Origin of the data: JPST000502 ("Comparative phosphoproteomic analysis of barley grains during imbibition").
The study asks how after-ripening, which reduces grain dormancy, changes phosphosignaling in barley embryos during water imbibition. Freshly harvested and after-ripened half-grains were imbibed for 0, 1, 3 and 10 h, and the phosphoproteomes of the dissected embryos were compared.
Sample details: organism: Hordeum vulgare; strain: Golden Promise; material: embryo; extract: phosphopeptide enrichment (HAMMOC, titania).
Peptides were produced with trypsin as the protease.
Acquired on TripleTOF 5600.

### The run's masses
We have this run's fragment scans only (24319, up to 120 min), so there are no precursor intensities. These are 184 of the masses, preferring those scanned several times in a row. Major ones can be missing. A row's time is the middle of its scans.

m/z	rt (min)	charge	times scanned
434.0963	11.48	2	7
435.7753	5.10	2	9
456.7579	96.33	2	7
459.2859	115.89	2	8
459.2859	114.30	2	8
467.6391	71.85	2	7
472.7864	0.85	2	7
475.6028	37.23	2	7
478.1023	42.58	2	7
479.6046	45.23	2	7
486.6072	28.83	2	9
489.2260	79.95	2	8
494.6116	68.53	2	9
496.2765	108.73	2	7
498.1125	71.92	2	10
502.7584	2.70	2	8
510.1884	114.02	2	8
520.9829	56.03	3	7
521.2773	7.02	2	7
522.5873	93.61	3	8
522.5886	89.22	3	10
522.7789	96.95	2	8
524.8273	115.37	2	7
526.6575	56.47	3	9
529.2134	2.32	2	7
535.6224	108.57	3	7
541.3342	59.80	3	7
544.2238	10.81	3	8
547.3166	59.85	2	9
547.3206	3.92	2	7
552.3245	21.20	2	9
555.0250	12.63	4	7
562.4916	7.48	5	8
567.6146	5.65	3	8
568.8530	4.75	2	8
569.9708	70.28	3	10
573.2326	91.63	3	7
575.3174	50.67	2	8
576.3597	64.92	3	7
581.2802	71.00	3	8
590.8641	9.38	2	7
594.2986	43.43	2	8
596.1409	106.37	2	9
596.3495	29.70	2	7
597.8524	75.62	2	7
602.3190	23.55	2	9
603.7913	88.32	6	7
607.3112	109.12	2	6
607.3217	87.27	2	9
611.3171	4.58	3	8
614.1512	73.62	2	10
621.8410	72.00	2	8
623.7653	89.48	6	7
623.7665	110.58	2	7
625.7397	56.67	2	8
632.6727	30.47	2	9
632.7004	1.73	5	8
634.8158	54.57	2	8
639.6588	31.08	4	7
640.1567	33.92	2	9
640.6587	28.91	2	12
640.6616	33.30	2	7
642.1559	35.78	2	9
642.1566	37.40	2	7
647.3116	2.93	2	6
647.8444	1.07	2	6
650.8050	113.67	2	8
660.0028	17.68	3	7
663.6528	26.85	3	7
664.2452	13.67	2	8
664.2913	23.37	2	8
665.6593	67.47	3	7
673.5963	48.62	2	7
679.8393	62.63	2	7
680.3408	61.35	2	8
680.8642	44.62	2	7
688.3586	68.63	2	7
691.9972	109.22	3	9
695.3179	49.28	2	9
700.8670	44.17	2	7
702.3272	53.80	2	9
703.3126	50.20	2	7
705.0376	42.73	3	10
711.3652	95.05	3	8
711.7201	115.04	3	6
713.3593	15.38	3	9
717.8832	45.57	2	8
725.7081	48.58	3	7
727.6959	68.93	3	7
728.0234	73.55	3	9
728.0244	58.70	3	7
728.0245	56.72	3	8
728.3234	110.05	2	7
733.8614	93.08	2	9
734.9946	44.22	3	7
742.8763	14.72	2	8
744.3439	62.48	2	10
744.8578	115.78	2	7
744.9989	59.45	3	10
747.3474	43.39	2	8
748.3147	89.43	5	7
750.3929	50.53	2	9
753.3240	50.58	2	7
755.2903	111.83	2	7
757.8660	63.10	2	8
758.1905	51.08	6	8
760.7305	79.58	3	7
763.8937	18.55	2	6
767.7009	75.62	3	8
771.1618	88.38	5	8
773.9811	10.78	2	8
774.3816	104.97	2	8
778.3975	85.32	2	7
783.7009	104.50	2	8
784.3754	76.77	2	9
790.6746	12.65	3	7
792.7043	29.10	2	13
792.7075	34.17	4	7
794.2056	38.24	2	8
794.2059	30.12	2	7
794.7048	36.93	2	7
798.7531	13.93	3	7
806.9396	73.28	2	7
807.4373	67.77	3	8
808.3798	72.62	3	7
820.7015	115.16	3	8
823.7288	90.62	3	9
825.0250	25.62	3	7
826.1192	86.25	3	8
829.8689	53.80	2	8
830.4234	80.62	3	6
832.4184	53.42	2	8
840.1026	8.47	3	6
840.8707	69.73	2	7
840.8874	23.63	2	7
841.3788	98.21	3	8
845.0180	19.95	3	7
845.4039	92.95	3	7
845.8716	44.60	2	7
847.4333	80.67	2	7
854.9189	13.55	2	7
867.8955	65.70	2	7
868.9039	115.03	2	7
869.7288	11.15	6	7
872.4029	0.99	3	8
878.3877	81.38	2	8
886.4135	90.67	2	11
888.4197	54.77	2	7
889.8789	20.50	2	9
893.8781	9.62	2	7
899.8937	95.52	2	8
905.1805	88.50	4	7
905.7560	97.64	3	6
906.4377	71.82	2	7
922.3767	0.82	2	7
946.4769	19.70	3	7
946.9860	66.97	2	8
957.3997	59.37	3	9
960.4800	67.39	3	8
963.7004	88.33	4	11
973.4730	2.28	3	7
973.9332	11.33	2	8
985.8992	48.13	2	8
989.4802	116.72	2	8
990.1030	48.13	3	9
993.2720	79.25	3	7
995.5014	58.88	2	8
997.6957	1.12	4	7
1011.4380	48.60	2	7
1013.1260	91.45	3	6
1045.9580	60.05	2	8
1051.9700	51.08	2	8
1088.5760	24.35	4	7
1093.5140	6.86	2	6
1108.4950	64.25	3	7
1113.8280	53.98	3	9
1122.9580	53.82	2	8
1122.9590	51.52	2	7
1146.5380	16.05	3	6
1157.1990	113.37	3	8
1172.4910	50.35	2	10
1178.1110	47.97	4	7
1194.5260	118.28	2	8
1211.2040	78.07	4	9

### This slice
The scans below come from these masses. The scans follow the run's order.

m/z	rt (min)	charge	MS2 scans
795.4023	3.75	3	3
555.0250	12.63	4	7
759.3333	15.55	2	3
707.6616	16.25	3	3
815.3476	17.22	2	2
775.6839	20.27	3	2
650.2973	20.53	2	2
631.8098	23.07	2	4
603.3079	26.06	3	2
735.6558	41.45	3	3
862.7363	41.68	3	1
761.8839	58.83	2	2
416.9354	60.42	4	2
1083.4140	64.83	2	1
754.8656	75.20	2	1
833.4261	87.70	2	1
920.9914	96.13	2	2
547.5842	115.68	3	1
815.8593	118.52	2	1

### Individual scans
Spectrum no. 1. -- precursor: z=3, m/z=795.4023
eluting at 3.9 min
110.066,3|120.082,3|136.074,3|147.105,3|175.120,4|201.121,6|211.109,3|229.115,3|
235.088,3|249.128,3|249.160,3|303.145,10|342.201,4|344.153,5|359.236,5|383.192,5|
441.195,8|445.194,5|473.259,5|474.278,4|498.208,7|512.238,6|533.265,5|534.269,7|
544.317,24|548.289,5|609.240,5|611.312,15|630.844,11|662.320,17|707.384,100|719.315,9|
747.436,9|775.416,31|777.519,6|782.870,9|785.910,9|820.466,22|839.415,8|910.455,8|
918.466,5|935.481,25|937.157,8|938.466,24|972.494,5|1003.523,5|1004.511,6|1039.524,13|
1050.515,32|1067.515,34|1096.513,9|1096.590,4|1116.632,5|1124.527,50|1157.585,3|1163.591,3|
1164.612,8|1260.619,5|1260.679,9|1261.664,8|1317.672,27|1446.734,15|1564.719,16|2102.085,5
Fragment assignments: 136.074: immonium Y | 175.120: y1 | 201.121: b3-H2O(2+) | 303.145: b2-NH3 | 359.236: y3 | 383.192: int GPLD | 441.195: int PLDD | 534.269: b8(2+) | 544.317: y5 | 548.289: b4 | 630.844: y11(2+) | 662.320: b5 | 707.384: y6 | 775.416: b6 | 782.870: b13(2+) | 820.466: y7 | 839.415: b14(2+) | 910.455: y16-NH3(2+) | 918.466: y8-NH3 | 935.481: y8 | 938.466: b7 | 1039.524: a8 | 1050.515: y9 | 1067.515: b8 | 1124.527: b9 | 1163.591: y10 | 1260.679: y11 | 1317.672: y12 | 1446.734: y13 | 1564.719: b13
Putative IDs:
1. YRVENLYEGPLDDIYANAIR: 99%

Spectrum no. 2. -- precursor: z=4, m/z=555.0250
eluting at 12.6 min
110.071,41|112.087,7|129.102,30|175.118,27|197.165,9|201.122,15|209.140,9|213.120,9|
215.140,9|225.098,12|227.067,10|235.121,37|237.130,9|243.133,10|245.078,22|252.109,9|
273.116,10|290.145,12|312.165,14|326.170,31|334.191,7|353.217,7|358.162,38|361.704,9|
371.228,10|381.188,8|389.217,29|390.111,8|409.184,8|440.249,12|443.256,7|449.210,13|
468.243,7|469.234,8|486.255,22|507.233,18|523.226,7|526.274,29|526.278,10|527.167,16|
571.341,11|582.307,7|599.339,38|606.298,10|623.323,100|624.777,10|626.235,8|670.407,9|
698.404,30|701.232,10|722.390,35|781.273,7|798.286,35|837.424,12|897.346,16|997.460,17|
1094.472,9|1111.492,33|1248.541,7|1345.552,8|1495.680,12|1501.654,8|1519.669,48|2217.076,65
Fragment assignments: 110.071: immonium H | 112.087: immonium R-NH3 | 175.118: y1 | 215.140: int LE-CO | 225.098: int SH | 227.067: int ED-H2O | 235.121: b4-NH3(2+) | 243.133: int LE | 245.078: int ED | 252.109: int HN | 273.116: y2-NH3 | 290.145: y2 | 312.165: y5(2+) | 353.217: b3-H2O | 358.162: int LED | 361.704: y6(2+) | 371.228: b3 | 389.217: y3 | 409.184: int PSSH | 449.210: int DVPH | 468.243: b4-H2O | 469.234: b4-NH3 | 486.255: b4 | 507.233: y13(3+) | 523.226: int PSSHN | 526.274: y4 | 527.167: int HNC[Carbamidomethyl]D | 571.341: a5 | 582.307: b5-NH3 | 599.339: b5 | 606.298: y5-NH3 | 623.323: y5 | 624.777: y10(2+) | 670.407: a6 | 698.404: b6 | 722.390: y6 | 837.424: y7 | 997.460: y8 | 1094.472: y9-NH3 | 1111.492: y9 | 1248.541: y10 | 1495.680: b13 | 1501.654: y13-H2O | 1519.669: y13 | 2217.076: precursor
Putative IDs:
1. KLEDIVPSSHNC[Carbamidomethyl]DVPHVDR: 99%

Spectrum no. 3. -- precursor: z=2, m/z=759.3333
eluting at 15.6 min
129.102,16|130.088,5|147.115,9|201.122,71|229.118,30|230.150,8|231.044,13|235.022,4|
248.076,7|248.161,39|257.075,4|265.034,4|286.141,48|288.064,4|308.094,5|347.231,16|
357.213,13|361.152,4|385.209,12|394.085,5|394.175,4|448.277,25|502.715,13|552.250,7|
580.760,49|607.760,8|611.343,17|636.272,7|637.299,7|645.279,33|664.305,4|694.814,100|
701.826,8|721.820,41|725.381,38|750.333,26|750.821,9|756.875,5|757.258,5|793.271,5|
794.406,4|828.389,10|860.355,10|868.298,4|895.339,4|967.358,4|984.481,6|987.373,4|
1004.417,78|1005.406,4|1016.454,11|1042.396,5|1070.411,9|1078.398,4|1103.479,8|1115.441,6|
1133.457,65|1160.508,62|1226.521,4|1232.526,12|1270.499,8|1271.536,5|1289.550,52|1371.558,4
Fragment assignments: 129.102: y1-H2O | 130.088: y1-NH3 | 147.115: y1 | 201.122: a2 | 229.118: b2 | 230.150: y2-H2O | 248.161: y2 | 286.141: b3 | 347.231: y3 | 357.213: a4 | 385.209: b4 | 448.277: y4 | 607.760: y8-H2O(2+) | 611.343: y5 | 636.272: y9-H2O(2+) | 645.279: y9(2+) | 701.826: y10(2+) | 725.381: y6 | 750.333: precursor-H2O(2+) | 750.821: precursor-NH3(2+) | 793.271: b5 | 1042.396: a7 | 1070.411: b7 | 1115.441: y7-H2O | 1133.457: y7 | 1232.526: y8 | 1270.499: b9 | 1271.536: y9-H2O | 1289.550: y9 | 1371.558: b10
Putative IDs:
1. DIGVC[Glutathione]NYTVTK: 90%

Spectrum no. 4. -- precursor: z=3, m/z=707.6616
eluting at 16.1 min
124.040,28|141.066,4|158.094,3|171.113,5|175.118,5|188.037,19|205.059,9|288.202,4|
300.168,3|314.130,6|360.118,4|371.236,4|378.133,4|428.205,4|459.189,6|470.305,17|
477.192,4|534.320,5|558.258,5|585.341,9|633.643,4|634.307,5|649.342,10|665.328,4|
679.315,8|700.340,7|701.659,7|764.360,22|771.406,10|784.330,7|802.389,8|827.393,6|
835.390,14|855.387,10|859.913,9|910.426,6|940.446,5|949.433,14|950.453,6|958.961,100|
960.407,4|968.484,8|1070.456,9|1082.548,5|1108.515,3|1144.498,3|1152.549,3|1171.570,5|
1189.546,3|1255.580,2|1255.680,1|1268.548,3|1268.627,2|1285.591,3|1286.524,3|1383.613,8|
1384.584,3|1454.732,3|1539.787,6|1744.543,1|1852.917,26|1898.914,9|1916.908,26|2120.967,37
Fragment assignments: 141.066: b2-CH4SO | 158.094: y1-NH3 | 175.118: y1 | 288.202: y2 | 371.236: y3-CH4SO | 470.305: y4-CH4SO | 649.342: y5 | 679.315: b14(2+) | 701.659: precursor-H2O(3+) | 764.360: y6 | 784.330: b8-H2O | 802.389: y15(2+) | 835.390: y7 | 859.913: y16(2+) | 910.426: y17(2+) | 949.433: y8 | 950.453: y18-NH3(2+) | 958.961: y18(2+) | 1268.548: b13-H2O | 1539.787: y15-CH4SO | 1852.917: y18-CH4SO | 1898.914: y18-H2O | 1916.908: y18 | 2120.967: precursor
Putative IDs:
1. GM[Oxidation]PTDAGRGEALNADDVM[Oxidation]IR: 99%

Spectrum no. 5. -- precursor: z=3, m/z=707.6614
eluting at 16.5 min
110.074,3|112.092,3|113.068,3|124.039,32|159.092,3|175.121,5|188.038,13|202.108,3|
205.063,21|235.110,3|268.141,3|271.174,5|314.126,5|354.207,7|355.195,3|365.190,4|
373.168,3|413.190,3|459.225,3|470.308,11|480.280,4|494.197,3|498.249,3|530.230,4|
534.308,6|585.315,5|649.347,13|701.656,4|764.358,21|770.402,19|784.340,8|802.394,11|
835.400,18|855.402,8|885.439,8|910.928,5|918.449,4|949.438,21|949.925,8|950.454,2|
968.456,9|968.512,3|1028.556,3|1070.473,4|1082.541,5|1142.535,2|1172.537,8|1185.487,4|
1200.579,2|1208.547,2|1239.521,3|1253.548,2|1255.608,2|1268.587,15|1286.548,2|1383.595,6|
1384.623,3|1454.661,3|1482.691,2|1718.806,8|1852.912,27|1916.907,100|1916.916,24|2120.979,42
The same precursor as scan 4 and at about the same time. Recurring here: scan 4's y1, y6, y7, y8, y15(2+) and y18.
Fragment assignments: 175.121: y1 | 205.063: b2 | 271.174: y2-NH3 | 470.308: y4-CH4SO | 530.230: b11(2+) | 534.308: y4 | 701.656: precursor-H2O(3+) | 764.358: y6 | 770.402: y15-CH4SO(2+) | 784.340: b8-H2O | 802.394: y15(2+) | 835.400: y7 | 885.439: y8-CH4SO | 949.438: y8 | 950.454: y18-NH3(2+) | 1172.537: b12 | 1268.587: b13-H2O | 1454.661: b15-H2O | 1718.806: y16 | 1852.912: y18-CH4SO | 1916.916: y18 | 2120.979: precursor
Putative IDs:
1. GM[Oxidation]PTDAGRGEALNADDVM[Oxidation]IR: 90%

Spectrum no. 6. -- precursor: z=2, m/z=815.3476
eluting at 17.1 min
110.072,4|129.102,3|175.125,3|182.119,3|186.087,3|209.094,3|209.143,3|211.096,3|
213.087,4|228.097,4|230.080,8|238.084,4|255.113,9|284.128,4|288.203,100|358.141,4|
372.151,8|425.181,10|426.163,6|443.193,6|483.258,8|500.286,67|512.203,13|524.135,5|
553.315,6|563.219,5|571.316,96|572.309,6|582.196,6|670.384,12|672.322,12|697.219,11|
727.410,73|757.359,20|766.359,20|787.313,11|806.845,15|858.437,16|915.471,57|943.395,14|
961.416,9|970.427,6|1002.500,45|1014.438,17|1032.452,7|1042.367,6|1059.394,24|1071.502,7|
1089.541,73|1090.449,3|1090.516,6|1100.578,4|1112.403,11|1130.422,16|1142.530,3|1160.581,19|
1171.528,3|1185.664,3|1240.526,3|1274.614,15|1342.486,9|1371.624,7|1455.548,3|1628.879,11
Fragment assignments: 186.087: int NA | 213.087: int PD | 288.203: y2 | 372.151: b4-H3PO4 | 443.193: b5-H3PO4 | 483.258: y4-NH3 | 500.286: y4 | 524.135: b5-NH3 | 553.315: y5-H2O | 571.316: y5 | 670.384: y6 | 672.322: y14-H3PO4(2+) | 697.219: b7-H2O | 727.410: y7 | 766.359: precursor-H3PO4(2+) | 806.845: precursor-NH3(2+) | 858.437: y8 | 915.471: y9 | 961.416: b11-H3PO4 | 1002.500: y10 | 1032.452: b12-H3PO4 | 1042.367: b11-NH3 | 1059.394: b11 | 1089.541: y11 | 1112.403: b12-H2O | 1130.422: b12 | 1160.581: y12 | 1274.614: y13 | 1342.486: b14
Putative IDs:
1. TSS[Phospho]NASSGMGVAPDIR: 55%
2. T[Phospho]SSNASSGMGVAPDIR: 30%
3. TS[Phospho]SNASSGMGVAPDIR: 15%
Localization is not certain.

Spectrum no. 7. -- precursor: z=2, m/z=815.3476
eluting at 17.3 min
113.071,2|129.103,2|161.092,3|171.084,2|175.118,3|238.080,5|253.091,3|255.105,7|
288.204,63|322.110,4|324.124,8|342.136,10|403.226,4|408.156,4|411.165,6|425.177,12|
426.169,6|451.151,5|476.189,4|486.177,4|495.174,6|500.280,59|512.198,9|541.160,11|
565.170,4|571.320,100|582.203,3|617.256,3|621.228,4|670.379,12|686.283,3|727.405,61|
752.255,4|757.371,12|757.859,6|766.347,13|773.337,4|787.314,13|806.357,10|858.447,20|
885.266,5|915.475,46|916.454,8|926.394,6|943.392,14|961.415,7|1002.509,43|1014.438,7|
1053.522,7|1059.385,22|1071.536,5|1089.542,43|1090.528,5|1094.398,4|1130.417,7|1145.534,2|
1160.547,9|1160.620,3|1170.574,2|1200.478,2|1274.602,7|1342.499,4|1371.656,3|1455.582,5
Fragment assignments: 175.118: y1 | 288.204: y2 | 403.226: y3 | 500.280: y4 | 541.160: b5 | 571.320: y5 | 617.256: b7-H3PO4 | 670.379: y6 | 727.405: y7 | 806.357: precursor-H2O(2+) | 858.447: y8 | 885.266: b9-H2O | 915.475: y9 | 961.415: b11-H3PO4 | 1002.509: y10 | 1059.385: b11 | 1071.536: y11-H2O | 1089.542: y11 | 1130.417: b12 | 1274.602: y13 | 1342.499: b14 | 1455.582: b15
Putative IDs:
1. TS[Phospho]SNASSGMGVAPDIR: 35%
2. T[Phospho]SSNASSGMGVAPDIR: 35%
3. TSS[Phospho]NASSGMGVAPDIR: 30%
Localization is not certain.

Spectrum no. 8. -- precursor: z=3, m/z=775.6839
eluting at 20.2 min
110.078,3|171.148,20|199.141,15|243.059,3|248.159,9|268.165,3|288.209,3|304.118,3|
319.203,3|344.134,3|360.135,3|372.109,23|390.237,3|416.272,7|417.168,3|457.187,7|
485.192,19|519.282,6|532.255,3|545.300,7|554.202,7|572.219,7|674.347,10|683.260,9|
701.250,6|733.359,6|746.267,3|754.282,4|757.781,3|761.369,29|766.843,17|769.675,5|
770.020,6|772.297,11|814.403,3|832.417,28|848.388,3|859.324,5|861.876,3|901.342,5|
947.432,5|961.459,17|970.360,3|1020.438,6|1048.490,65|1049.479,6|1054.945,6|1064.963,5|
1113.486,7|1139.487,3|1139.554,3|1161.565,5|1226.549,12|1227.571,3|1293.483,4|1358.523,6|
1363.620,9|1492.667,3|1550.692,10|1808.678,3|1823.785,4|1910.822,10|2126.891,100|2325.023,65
Fragment assignments: 171.148: a2 | 199.141: b2 | 248.159: y2 | 268.165: b3-H2O | 319.203: y3 | 390.237: y4 | 519.282: y5 | 733.359: y7 | 769.675: precursor-H2O(3+) | 770.020: precursor-NH3(3+) | 848.388: y8 | 861.876: y15(2+) | 1020.438: y18(2+) | 1054.945: y19-H2O(2+) | 1113.486: y20(2+) | 1226.549: y11 | 1363.620: y12 | 1492.667: y13 | 1823.785: y16 | 1910.822: y17 | 2126.891: y19 | 2325.023: precursor
Putative IDs:
1. VVSESTTEEHSTW[Trp->Kynurenin]DDVEAATK: 85%

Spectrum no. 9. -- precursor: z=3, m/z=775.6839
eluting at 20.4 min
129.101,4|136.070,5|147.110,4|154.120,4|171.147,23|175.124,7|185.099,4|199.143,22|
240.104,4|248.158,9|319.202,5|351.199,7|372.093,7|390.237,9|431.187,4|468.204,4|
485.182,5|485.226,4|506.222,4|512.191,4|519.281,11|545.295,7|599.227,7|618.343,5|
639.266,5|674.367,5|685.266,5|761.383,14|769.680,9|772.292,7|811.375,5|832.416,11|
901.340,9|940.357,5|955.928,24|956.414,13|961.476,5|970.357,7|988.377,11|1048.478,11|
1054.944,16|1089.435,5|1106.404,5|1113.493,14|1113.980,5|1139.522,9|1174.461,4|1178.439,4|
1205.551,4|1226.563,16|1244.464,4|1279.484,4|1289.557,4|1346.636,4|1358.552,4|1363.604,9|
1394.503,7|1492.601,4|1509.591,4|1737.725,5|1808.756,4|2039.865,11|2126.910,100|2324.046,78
The same precursor as scan 8 and at about the same time. Recurring here: that scan's y2, y3, y4, y5, y11, y12, y19 and y20(2+).
Fragment assignments: 129.101: y1-H2O | 147.110: y1 | 171.147: a2 | 199.143: b2 | 248.158: y2 | 319.202: y3 | 390.237: y4 | 519.281: y5 | 618.343: y6 | 769.680: precursor-H2O(3+) | 955.928: y17(2+) | 1054.944: y19-H2O(2+) | 1113.493: y20(2+) | 1139.522: y10 | 1226.563: y11 | 1363.604: y12 | 2039.865: y18 | 2126.910: y19
Putative IDs:
1. VVSESTTEEHSTW[Trp->Kynurenin]DDVEAATK: 85%

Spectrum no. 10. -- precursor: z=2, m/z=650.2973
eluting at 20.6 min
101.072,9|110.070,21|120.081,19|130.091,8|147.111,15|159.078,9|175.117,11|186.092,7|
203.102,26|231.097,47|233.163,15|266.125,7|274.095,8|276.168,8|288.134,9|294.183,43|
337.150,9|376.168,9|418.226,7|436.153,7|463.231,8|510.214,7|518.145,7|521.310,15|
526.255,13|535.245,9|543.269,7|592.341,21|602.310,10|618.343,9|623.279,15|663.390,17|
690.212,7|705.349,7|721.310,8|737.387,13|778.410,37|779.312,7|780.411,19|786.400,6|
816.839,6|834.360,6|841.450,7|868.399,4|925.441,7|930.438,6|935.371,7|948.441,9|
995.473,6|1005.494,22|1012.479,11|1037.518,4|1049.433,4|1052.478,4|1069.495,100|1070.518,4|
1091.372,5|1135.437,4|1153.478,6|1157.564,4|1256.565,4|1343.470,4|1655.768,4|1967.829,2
Fragment assignments: 120.081: immonium F | 147.111: y1 | 203.102: a2 | 231.097: b2 | 276.168: y2-H2O | 294.183: y2 | 463.231: y8(2+) | 521.310: y4 | 526.255: y10-H2O(2+) | 535.245: y10(2+) | 592.341: y5 | 663.390: y6 | 778.410: y7 | 925.441: y8 | 1005.494: y10-CH4SO | 1012.479: y9 | 1052.478: y10-NH3 | 1069.495: y10 | 1153.478: b11
Putative IDs:
1. TEGSM[Oxidation]DAANLFK: 99%

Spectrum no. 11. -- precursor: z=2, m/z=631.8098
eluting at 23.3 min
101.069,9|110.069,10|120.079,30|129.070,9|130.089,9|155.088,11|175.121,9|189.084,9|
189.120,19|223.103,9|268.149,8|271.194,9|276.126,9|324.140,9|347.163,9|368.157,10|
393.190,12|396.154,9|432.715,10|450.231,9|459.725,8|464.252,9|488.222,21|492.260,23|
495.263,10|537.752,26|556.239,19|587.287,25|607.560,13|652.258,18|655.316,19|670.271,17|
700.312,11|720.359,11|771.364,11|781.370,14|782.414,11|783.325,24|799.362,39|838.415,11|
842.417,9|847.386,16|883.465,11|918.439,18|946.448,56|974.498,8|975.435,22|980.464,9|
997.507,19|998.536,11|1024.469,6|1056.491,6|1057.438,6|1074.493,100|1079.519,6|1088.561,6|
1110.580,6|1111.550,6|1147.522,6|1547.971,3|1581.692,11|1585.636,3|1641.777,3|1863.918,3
Fragment assignments: 101.069: immonium Q | 110.069: immonium H | 120.079: immonium F | 189.120: y2 | 464.252: y4 | 492.260: b5 | 537.752: b10(2+) | 587.287: b11(2+) | 655.316: b6 | 771.364: y7 | 781.370: b8-H2O | 799.362: b8 | 842.417: y8 | 918.439: a9 | 946.448: b9 | 1056.491: b10-H2O | 1074.493: b10
Putative IDs:
1. VPSHAYSGFQVA: 99%

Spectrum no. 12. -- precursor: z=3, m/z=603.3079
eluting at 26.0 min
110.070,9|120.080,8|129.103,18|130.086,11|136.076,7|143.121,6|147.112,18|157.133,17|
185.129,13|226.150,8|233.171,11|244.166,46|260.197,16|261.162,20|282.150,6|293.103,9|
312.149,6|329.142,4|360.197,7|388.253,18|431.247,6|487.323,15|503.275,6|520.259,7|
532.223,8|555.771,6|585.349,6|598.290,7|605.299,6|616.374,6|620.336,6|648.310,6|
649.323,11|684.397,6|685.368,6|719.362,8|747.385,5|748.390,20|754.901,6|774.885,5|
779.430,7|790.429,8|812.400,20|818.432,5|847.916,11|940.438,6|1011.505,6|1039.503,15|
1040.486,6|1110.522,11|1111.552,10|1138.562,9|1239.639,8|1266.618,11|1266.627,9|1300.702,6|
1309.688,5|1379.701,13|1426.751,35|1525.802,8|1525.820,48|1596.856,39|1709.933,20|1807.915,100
Fragment assignments: 110.070: immonium H | 129.103: y1-H2O | 130.086: y1-NH3 | 136.076: immonium Y | 147.112: y1 | 157.133: a2 | 185.129: b2 | 244.166: y5(2+) | 260.197: y2 | 388.253: y4 | 487.323: y5 | 616.374: y6 | 685.368: y12-H3PO4(2+) | 779.430: y7 | 812.400: y14(2+) | 847.916: y15(2+) | 1300.702: y11 | 1379.701: b13-H3PO4 | 1426.751: y13-H3PO4 | 1525.820: y14-H3PO4 | 1596.856: y15-H3PO4 | 1807.915: precursor
Putative IDs:
1. IAVGS[Phospho]HREVYEVGALK: 99%

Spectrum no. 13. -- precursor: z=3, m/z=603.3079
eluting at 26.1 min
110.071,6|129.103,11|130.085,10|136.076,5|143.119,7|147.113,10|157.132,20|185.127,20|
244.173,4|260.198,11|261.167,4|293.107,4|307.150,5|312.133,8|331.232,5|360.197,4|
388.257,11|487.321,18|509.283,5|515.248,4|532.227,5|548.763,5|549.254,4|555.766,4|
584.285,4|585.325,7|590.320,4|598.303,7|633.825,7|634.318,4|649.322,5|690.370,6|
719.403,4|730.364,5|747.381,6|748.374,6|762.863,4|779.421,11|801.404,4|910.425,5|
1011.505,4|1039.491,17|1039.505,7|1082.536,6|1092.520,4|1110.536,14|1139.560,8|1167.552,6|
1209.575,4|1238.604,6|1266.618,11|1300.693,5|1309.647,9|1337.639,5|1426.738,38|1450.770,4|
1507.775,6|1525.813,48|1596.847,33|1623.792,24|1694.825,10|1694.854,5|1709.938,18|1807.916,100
Same precursor as scan 12 and at about the same time. Recurring here: that scan's b2, y1, y2, y4, y5, y7 and y11.
Fragment assignments: 110.071: immonium H | 129.103: y1-H2O | 130.085: y1-NH3 | 136.076: immonium Y | 147.113: y1 | 157.132: a2 | 185.127: b2 | 260.198: y2 | 331.232: y3 | 388.257: y4 | 487.321: y5 | 515.248: b9(2+) | 690.370: b13-H3PO4(2+) | 762.863: y13(2+) | 779.421: y7 | 1300.693: y11 | 1426.738: y13-H3PO4 | 1450.770: b14-H3PO4 | 1525.813: y14-H3PO4 | 1596.847: y15-H3PO4 | 1623.792: y14 | 1694.825: y15 | 1807.916: precursor
Putative IDs:
1. IAVGS[Phospho]HREVYEVGALK: 98%

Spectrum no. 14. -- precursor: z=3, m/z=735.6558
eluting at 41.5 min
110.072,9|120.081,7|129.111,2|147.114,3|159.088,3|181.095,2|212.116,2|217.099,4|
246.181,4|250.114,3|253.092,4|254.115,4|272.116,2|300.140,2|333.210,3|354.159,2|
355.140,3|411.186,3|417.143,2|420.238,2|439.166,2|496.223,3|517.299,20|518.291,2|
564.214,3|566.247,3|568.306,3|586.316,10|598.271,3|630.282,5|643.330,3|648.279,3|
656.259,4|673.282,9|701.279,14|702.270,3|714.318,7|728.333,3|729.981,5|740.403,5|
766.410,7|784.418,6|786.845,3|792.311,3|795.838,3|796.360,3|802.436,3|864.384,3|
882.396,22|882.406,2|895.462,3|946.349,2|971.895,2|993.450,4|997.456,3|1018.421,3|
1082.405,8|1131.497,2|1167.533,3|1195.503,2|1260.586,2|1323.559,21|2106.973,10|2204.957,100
Fragment assignments: 110.072: immonium H | 120.081: immonium F | 147.114: y1 | 246.181: y2 | 333.210: y3 | 417.143: int DWD | 420.238: y4 | 517.299: y5 | 564.214: b4 | 586.316: y6-H3PO4 | 701.279: b5 | 714.318: precursor-CH4SO(3+) | 729.981: precursor-NH3(3+) | 784.418: y8-H3PO4 | 795.838: b13-H3PO4(2+) | 864.384: y8-H2O | 882.396: y8 | 971.895: b16-NH3(2+) | 1018.421: b8-CH4SO | 1082.405: b8 | 1131.497: b9-CH4SO | 1195.503: b9 | 1260.586: y11 | 1323.559: b10 | 2204.957: precursor
Putative IDs:
1. FDWDHPM[Oxidation]HLQPTS[Phospho]PSSVK: 98%

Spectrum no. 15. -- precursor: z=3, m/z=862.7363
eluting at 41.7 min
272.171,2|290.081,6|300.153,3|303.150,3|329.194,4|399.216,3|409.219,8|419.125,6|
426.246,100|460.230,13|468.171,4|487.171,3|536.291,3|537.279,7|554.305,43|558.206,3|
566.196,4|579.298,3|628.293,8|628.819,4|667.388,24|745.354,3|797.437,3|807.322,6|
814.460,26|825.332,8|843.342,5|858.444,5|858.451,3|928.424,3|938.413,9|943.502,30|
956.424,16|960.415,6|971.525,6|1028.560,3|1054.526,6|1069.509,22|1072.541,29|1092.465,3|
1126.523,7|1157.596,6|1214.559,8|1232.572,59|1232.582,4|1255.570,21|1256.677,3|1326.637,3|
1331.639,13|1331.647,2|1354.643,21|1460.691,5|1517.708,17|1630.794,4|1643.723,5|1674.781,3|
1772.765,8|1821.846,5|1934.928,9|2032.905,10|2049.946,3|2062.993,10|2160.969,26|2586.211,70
Fragment assignments: 272.171: y2 | 290.081: int C[Carbamidomethyl]E | 300.153: int LGE | 303.150: b2-NH3 | 329.194: y3 | 399.216: y7-NH3(2+) | 409.219: y4-NH3 | 419.125: int C[Carbamidomethyl]EE | 426.246: y4 | 460.230: b4-H3PO4 | 487.171: b3 | 537.279: y5-NH3 | 554.305: y5 | 558.206: b4 | 566.196: int C[Carbamidomethyl]EEF | 579.298: b11-H3PO4(2+) | 628.293: b11(2+) | 667.388: y6 | 745.354: b7-H3PO4 | 797.437: y7-NH3 | 814.460: y7 | 825.332: b7-H2O | 843.342: b7 | 858.444: b8-H3PO4 | 928.424: a8 | 938.413: b8-H2O | 943.502: y8 | 956.424: b8 | 960.415: b16(2+) | 971.525: b9-H3PO4 | 1028.560: b10-H3PO4 | 1054.526: y9-H2O | 1069.509: b9 | 1072.541: y9 | 1126.523: b10 | 1157.596: b11-H3PO4 | 1214.559: y10-H2O | 1232.572: y10 | 1255.570: b11 | 1256.677: b12-H3PO4 | 1331.639: y11 | 1354.643: b12 | 1460.691: y12 | 1517.708: y13 | 1630.794: y14 | 1643.723: b14 | 1674.781: b15-H3PO4 | 1772.765: b15 | 1821.846: b16-H3PO4 | 1934.928: b17-H3PO4 | 2032.905: b17 | 2062.993: b18-H3PO4 | 2160.969: b18 | 2586.211: precursor
Putative IDs:
1. YRS[Phospho]APSTLLGEVC[Carbamidomethyl]EEFLQPGPR: 99%

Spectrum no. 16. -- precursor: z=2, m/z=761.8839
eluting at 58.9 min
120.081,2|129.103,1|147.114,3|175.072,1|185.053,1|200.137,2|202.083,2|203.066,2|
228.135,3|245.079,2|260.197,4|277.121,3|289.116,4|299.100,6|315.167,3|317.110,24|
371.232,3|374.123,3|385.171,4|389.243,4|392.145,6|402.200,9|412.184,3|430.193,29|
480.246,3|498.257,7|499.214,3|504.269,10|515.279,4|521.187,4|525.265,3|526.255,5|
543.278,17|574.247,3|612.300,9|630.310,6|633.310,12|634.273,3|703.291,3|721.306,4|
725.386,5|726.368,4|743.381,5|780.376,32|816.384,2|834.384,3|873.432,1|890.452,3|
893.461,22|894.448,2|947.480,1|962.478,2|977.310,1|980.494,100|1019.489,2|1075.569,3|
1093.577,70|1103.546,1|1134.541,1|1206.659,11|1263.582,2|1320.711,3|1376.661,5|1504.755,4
Fragment assignments: 120.081: immonium F | 129.103: y1-H2O | 147.114: y1 | 175.072: a2 | 185.053: b2-H2O | 202.083: int SN | 203.066: b2 | 228.135: int NL | 245.079: int ED | 260.197: y2 | 277.121: int FE | 289.116: a3 | 299.100: b3-H2O | 315.167: int SNL | 317.110: b3 | 371.232: y3-H2O | 389.243: y3 | 392.145: int FED | 402.200: a4 | 412.184: b4-H2O | 430.193: b4 | 504.269: y4 | 521.187: int FEDE | 525.265: b5-H2O | 526.255: b5-NH3 | 543.278: b5 | 612.300: b6-H2O | 630.310: b6 | 633.310: y5 | 725.386: b7-H2O | 726.368: b7-NH3 | 780.376: y6 | 873.432: b8-NH3 | 890.452: b8 | 893.461: y7 | 962.478: y8-H2O | 980.494: y8 | 1019.489: b9 | 1075.569: y9-H2O | 1093.577: y9 | 1134.541: b10 | 1206.659: y10 | 1263.582: b11 | 1320.711: y11 | 1376.661: b12
Putative IDs:
1. DSNLLSLFEDEIK: 99%

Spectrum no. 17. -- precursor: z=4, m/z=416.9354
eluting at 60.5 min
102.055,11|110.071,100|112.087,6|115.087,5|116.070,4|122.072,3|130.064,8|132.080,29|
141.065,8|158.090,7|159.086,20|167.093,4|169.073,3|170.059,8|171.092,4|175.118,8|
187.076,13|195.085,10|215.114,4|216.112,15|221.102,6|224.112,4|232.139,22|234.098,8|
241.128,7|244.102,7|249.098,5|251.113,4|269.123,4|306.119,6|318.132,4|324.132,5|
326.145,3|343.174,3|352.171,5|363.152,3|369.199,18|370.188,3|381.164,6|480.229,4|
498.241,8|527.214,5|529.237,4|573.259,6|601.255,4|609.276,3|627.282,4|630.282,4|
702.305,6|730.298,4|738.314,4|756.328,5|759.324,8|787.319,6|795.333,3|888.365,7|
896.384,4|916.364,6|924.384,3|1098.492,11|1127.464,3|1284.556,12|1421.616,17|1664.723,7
Fragment assignments: 102.055: immonium E | 110.071: immonium H | 112.087: immonium R-NH3 | 158.090: y1-NH3 | 167.093: int HG-CO | 175.118: y1 | 195.085: int HG | 215.114: y2-NH3 | 216.112: a2 | 232.139: y2 | 306.119: int HGE-H2O | 324.132: int HGE | 343.174: int GER | 352.171: y3-NH3 | 363.152: b3-H2O | 369.199: y3 | 381.164: b3 | 480.229: y4-H2O | 498.241: y4 | 609.276: y5-H2O | 627.282: y5 | 702.305: y12-H2O(2+) | 738.314: y6-H2O | 756.328: y6 | 1098.492: y9 | 1284.556: y11 | 1421.616: y12 | 1664.723: precursor
Putative IDs:
1. GWHGEGEREEEHGR: 99%

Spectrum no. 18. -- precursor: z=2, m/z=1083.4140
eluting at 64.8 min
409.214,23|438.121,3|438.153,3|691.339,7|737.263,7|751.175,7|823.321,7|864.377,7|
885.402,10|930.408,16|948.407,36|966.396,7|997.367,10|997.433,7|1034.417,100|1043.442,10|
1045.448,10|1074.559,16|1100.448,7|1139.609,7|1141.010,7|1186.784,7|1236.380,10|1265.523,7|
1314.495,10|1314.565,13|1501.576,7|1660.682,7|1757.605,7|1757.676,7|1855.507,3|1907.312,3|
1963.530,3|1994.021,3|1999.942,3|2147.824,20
Fragment assignments: 409.214: y3 | 737.263: b7 | 930.408: y7 | 948.407: y17-H3PO4(2+) | 1034.417: precursor-H3PO4(2+) | 1045.448: y8 | 1314.565: y11 | 1757.605: b16
Putative IDs:
1. GDGS[Phospho]PSRDGPDDQMFDSFR: 60%
2. GDGSPS[Phospho]RDGPDDQMFDSFR: 30%
Localization is not certain.

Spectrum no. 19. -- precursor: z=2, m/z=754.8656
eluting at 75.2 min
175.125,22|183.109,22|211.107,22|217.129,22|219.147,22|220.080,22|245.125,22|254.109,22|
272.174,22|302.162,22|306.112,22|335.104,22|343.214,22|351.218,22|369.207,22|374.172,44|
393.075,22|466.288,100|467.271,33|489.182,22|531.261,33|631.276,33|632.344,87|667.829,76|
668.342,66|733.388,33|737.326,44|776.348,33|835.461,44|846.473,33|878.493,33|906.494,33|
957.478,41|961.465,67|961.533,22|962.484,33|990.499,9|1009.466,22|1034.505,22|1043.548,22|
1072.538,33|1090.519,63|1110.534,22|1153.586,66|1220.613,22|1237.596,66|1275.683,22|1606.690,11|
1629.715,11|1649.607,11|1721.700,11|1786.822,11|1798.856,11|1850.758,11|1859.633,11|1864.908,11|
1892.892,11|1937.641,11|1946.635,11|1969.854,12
Fragment assignments: 254.109: b3-H2O | 374.172: int PFE | 632.344: y5 | 667.829: y11(2+) | 733.388: y6 | 776.348: b7 | 846.473: y7 | 1072.538: y9-H2O | 1090.519: y9 | 1237.596: y10
Putative IDs:
1. SSPFEDLTTENLR: 99%

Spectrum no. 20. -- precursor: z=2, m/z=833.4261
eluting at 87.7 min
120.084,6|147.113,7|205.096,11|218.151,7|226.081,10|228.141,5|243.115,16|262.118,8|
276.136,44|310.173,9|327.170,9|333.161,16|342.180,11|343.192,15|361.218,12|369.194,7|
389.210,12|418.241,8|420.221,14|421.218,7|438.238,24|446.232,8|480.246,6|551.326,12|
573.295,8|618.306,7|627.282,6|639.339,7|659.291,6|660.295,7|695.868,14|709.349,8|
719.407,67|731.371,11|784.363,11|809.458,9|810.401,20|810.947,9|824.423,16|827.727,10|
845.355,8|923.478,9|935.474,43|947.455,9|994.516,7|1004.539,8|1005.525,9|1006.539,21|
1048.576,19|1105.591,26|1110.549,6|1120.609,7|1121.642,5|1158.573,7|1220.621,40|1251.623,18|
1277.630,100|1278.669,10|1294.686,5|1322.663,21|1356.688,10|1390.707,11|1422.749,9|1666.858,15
Fragment assignments: no ion series assigned
Putative IDs: not identified

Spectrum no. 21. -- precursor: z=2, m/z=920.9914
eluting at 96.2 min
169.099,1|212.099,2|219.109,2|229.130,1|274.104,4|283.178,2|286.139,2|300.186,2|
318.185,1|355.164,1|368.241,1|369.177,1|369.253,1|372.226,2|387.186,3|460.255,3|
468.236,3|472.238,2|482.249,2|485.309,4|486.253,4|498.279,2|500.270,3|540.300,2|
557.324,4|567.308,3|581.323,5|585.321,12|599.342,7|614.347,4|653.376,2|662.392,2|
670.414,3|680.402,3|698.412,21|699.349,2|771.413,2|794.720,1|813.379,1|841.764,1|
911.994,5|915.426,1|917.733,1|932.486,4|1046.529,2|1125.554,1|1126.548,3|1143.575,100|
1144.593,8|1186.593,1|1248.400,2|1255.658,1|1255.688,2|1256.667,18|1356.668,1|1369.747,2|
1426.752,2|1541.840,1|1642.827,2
Fragment assignments: 274.104: int TDG | 286.139: int DGL | 300.186: b3 | 372.226: y4 | 387.186: int TDGL | 472.238: b5 | 485.309: y5 | 557.324: a6 | 567.308: b6-H2O | 585.321: b6 | 614.347: y6 | 670.414: a7 | 680.402: b7-H2O | 698.412: b7 | 771.413: y15(2+) | 911.994: precursor-H2O(2+) | 932.486: y9 | 1046.529: y10 | 1125.554: y11-H2O | 1126.548: y11-NH3 | 1143.575: y11 | 1256.667: y12 | 1356.668: b13 | 1369.747: y13 | 1426.752: y14 | 1642.827: y16
Putative IDs:
1. VVTDGLLPNGNFELGPAK: 99%

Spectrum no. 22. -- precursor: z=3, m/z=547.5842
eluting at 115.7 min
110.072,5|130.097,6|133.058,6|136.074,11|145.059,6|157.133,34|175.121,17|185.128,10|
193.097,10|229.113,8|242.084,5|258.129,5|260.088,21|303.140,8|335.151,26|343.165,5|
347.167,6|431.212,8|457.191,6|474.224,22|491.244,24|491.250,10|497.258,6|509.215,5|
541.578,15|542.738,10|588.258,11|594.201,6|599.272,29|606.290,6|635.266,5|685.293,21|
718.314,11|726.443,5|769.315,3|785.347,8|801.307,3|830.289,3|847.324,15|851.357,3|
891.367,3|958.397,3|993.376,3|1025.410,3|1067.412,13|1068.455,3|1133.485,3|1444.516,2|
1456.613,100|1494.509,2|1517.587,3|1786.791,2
Fragment assignments: 136.074: immonium Y | 145.059: int SG | 157.133: a2 | 175.121: y1 | 185.128: b2 | 260.088: int SGD | 474.224: y3-NH3 | 491.250: y3 | 541.578: precursor-H2O(3+) | 542.738: y8(2+) | 599.272: y9(2+) | 685.293: y11(2+) | 785.347: y13(2+) | 847.324: y6-NH3 | 1067.412: y8-NH3 | 1133.485: b11-NH3 | 1456.613: y12
Putative IDs:
1. ALSGDLGYEEN[Deamidated]C[Carbamidomethyl]RR: 95%

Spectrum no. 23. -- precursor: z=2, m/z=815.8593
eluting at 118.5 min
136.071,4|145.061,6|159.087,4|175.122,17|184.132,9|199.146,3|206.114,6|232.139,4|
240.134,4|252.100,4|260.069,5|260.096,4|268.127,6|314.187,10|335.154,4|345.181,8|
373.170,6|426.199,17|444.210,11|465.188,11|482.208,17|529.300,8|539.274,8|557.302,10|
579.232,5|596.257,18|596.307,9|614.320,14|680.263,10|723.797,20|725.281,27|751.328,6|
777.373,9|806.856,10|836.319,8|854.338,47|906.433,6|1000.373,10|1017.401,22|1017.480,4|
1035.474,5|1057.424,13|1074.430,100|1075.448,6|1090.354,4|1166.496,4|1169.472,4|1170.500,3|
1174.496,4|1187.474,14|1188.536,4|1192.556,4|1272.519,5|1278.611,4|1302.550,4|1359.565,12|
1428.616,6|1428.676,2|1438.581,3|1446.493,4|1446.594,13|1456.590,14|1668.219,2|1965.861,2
Fragment assignments: 145.061: int SG | 175.122: y1 | 373.170: int LSGD | 426.199: b5-H2O | 444.210: b5 | 465.188: y3-NH3 | 482.208: y3 | 529.300: a6 | 539.274: b6-H2O | 557.302: b6 | 579.232: y4-NH3 | 596.257: y4 | 596.307: b7-H2O | 614.320: b7 | 723.797: y12(2+) | 777.373: b8 | 806.856: precursor-H2O(2+) | 836.319: y6-H2O | 854.338: y6 | 906.433: b9 | 1000.373: y7-NH3 | 1017.401: y7 | 1035.474: b10 | 1074.430: y8 | 1170.500: y9-NH3 | 1302.550: y10 | 1359.565: y11 | 1428.616: a13 | 1438.581: b13-H2O | 1446.594: y12 | 1456.590: b13
Putative IDs:
1. ALSGDLGYEENC[Trioxidation]RR: 90%

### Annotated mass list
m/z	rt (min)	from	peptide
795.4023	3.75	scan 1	YRVENLYEGPLDDIYANAIR
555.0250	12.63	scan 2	KLEDIVPSSHNC[Carbamidomethyl]DVPHVDR
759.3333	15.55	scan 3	DIGVC[Glutathione]NYTVTK
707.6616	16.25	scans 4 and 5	GM[Oxidation]PTDAGRGEALNADDVM[Oxidation]IR
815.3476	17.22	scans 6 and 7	TSS[Phospho]NASSGMGVAPDIR (site uncertain)
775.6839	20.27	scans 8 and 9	VVSESTTEEHSTW[Trp->Kynurenin]DDVEAATK
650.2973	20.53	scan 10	TEGSM[Oxidation]DAANLFK
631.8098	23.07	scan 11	VPSHAYSGFQVA
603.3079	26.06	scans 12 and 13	IAVGS[Phospho]HREVYEVGALK
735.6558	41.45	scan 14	FDWDHPM[Oxidation]HLQPTS[Phospho]PSSVK
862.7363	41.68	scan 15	YRS[Phospho]APSTLLGEVC[Carbamidomethyl]EEFLQPGPR
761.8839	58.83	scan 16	DSNLLSLFEDEIK
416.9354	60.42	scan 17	GWHGEGEREEEHGR
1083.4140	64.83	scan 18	GDGS[Phospho]PSRDGPDDQMFDSFR (site uncertain)
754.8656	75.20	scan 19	SSPFEDLTTENLR
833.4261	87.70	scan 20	no label
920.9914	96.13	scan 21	VVTDGLLPNGNFELGPAK
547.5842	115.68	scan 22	ALSGDLGYEEN[Deamidated]C[Carbamidomethyl]RR
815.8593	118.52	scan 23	ALSGDLGYEENC[Trioxidation]RR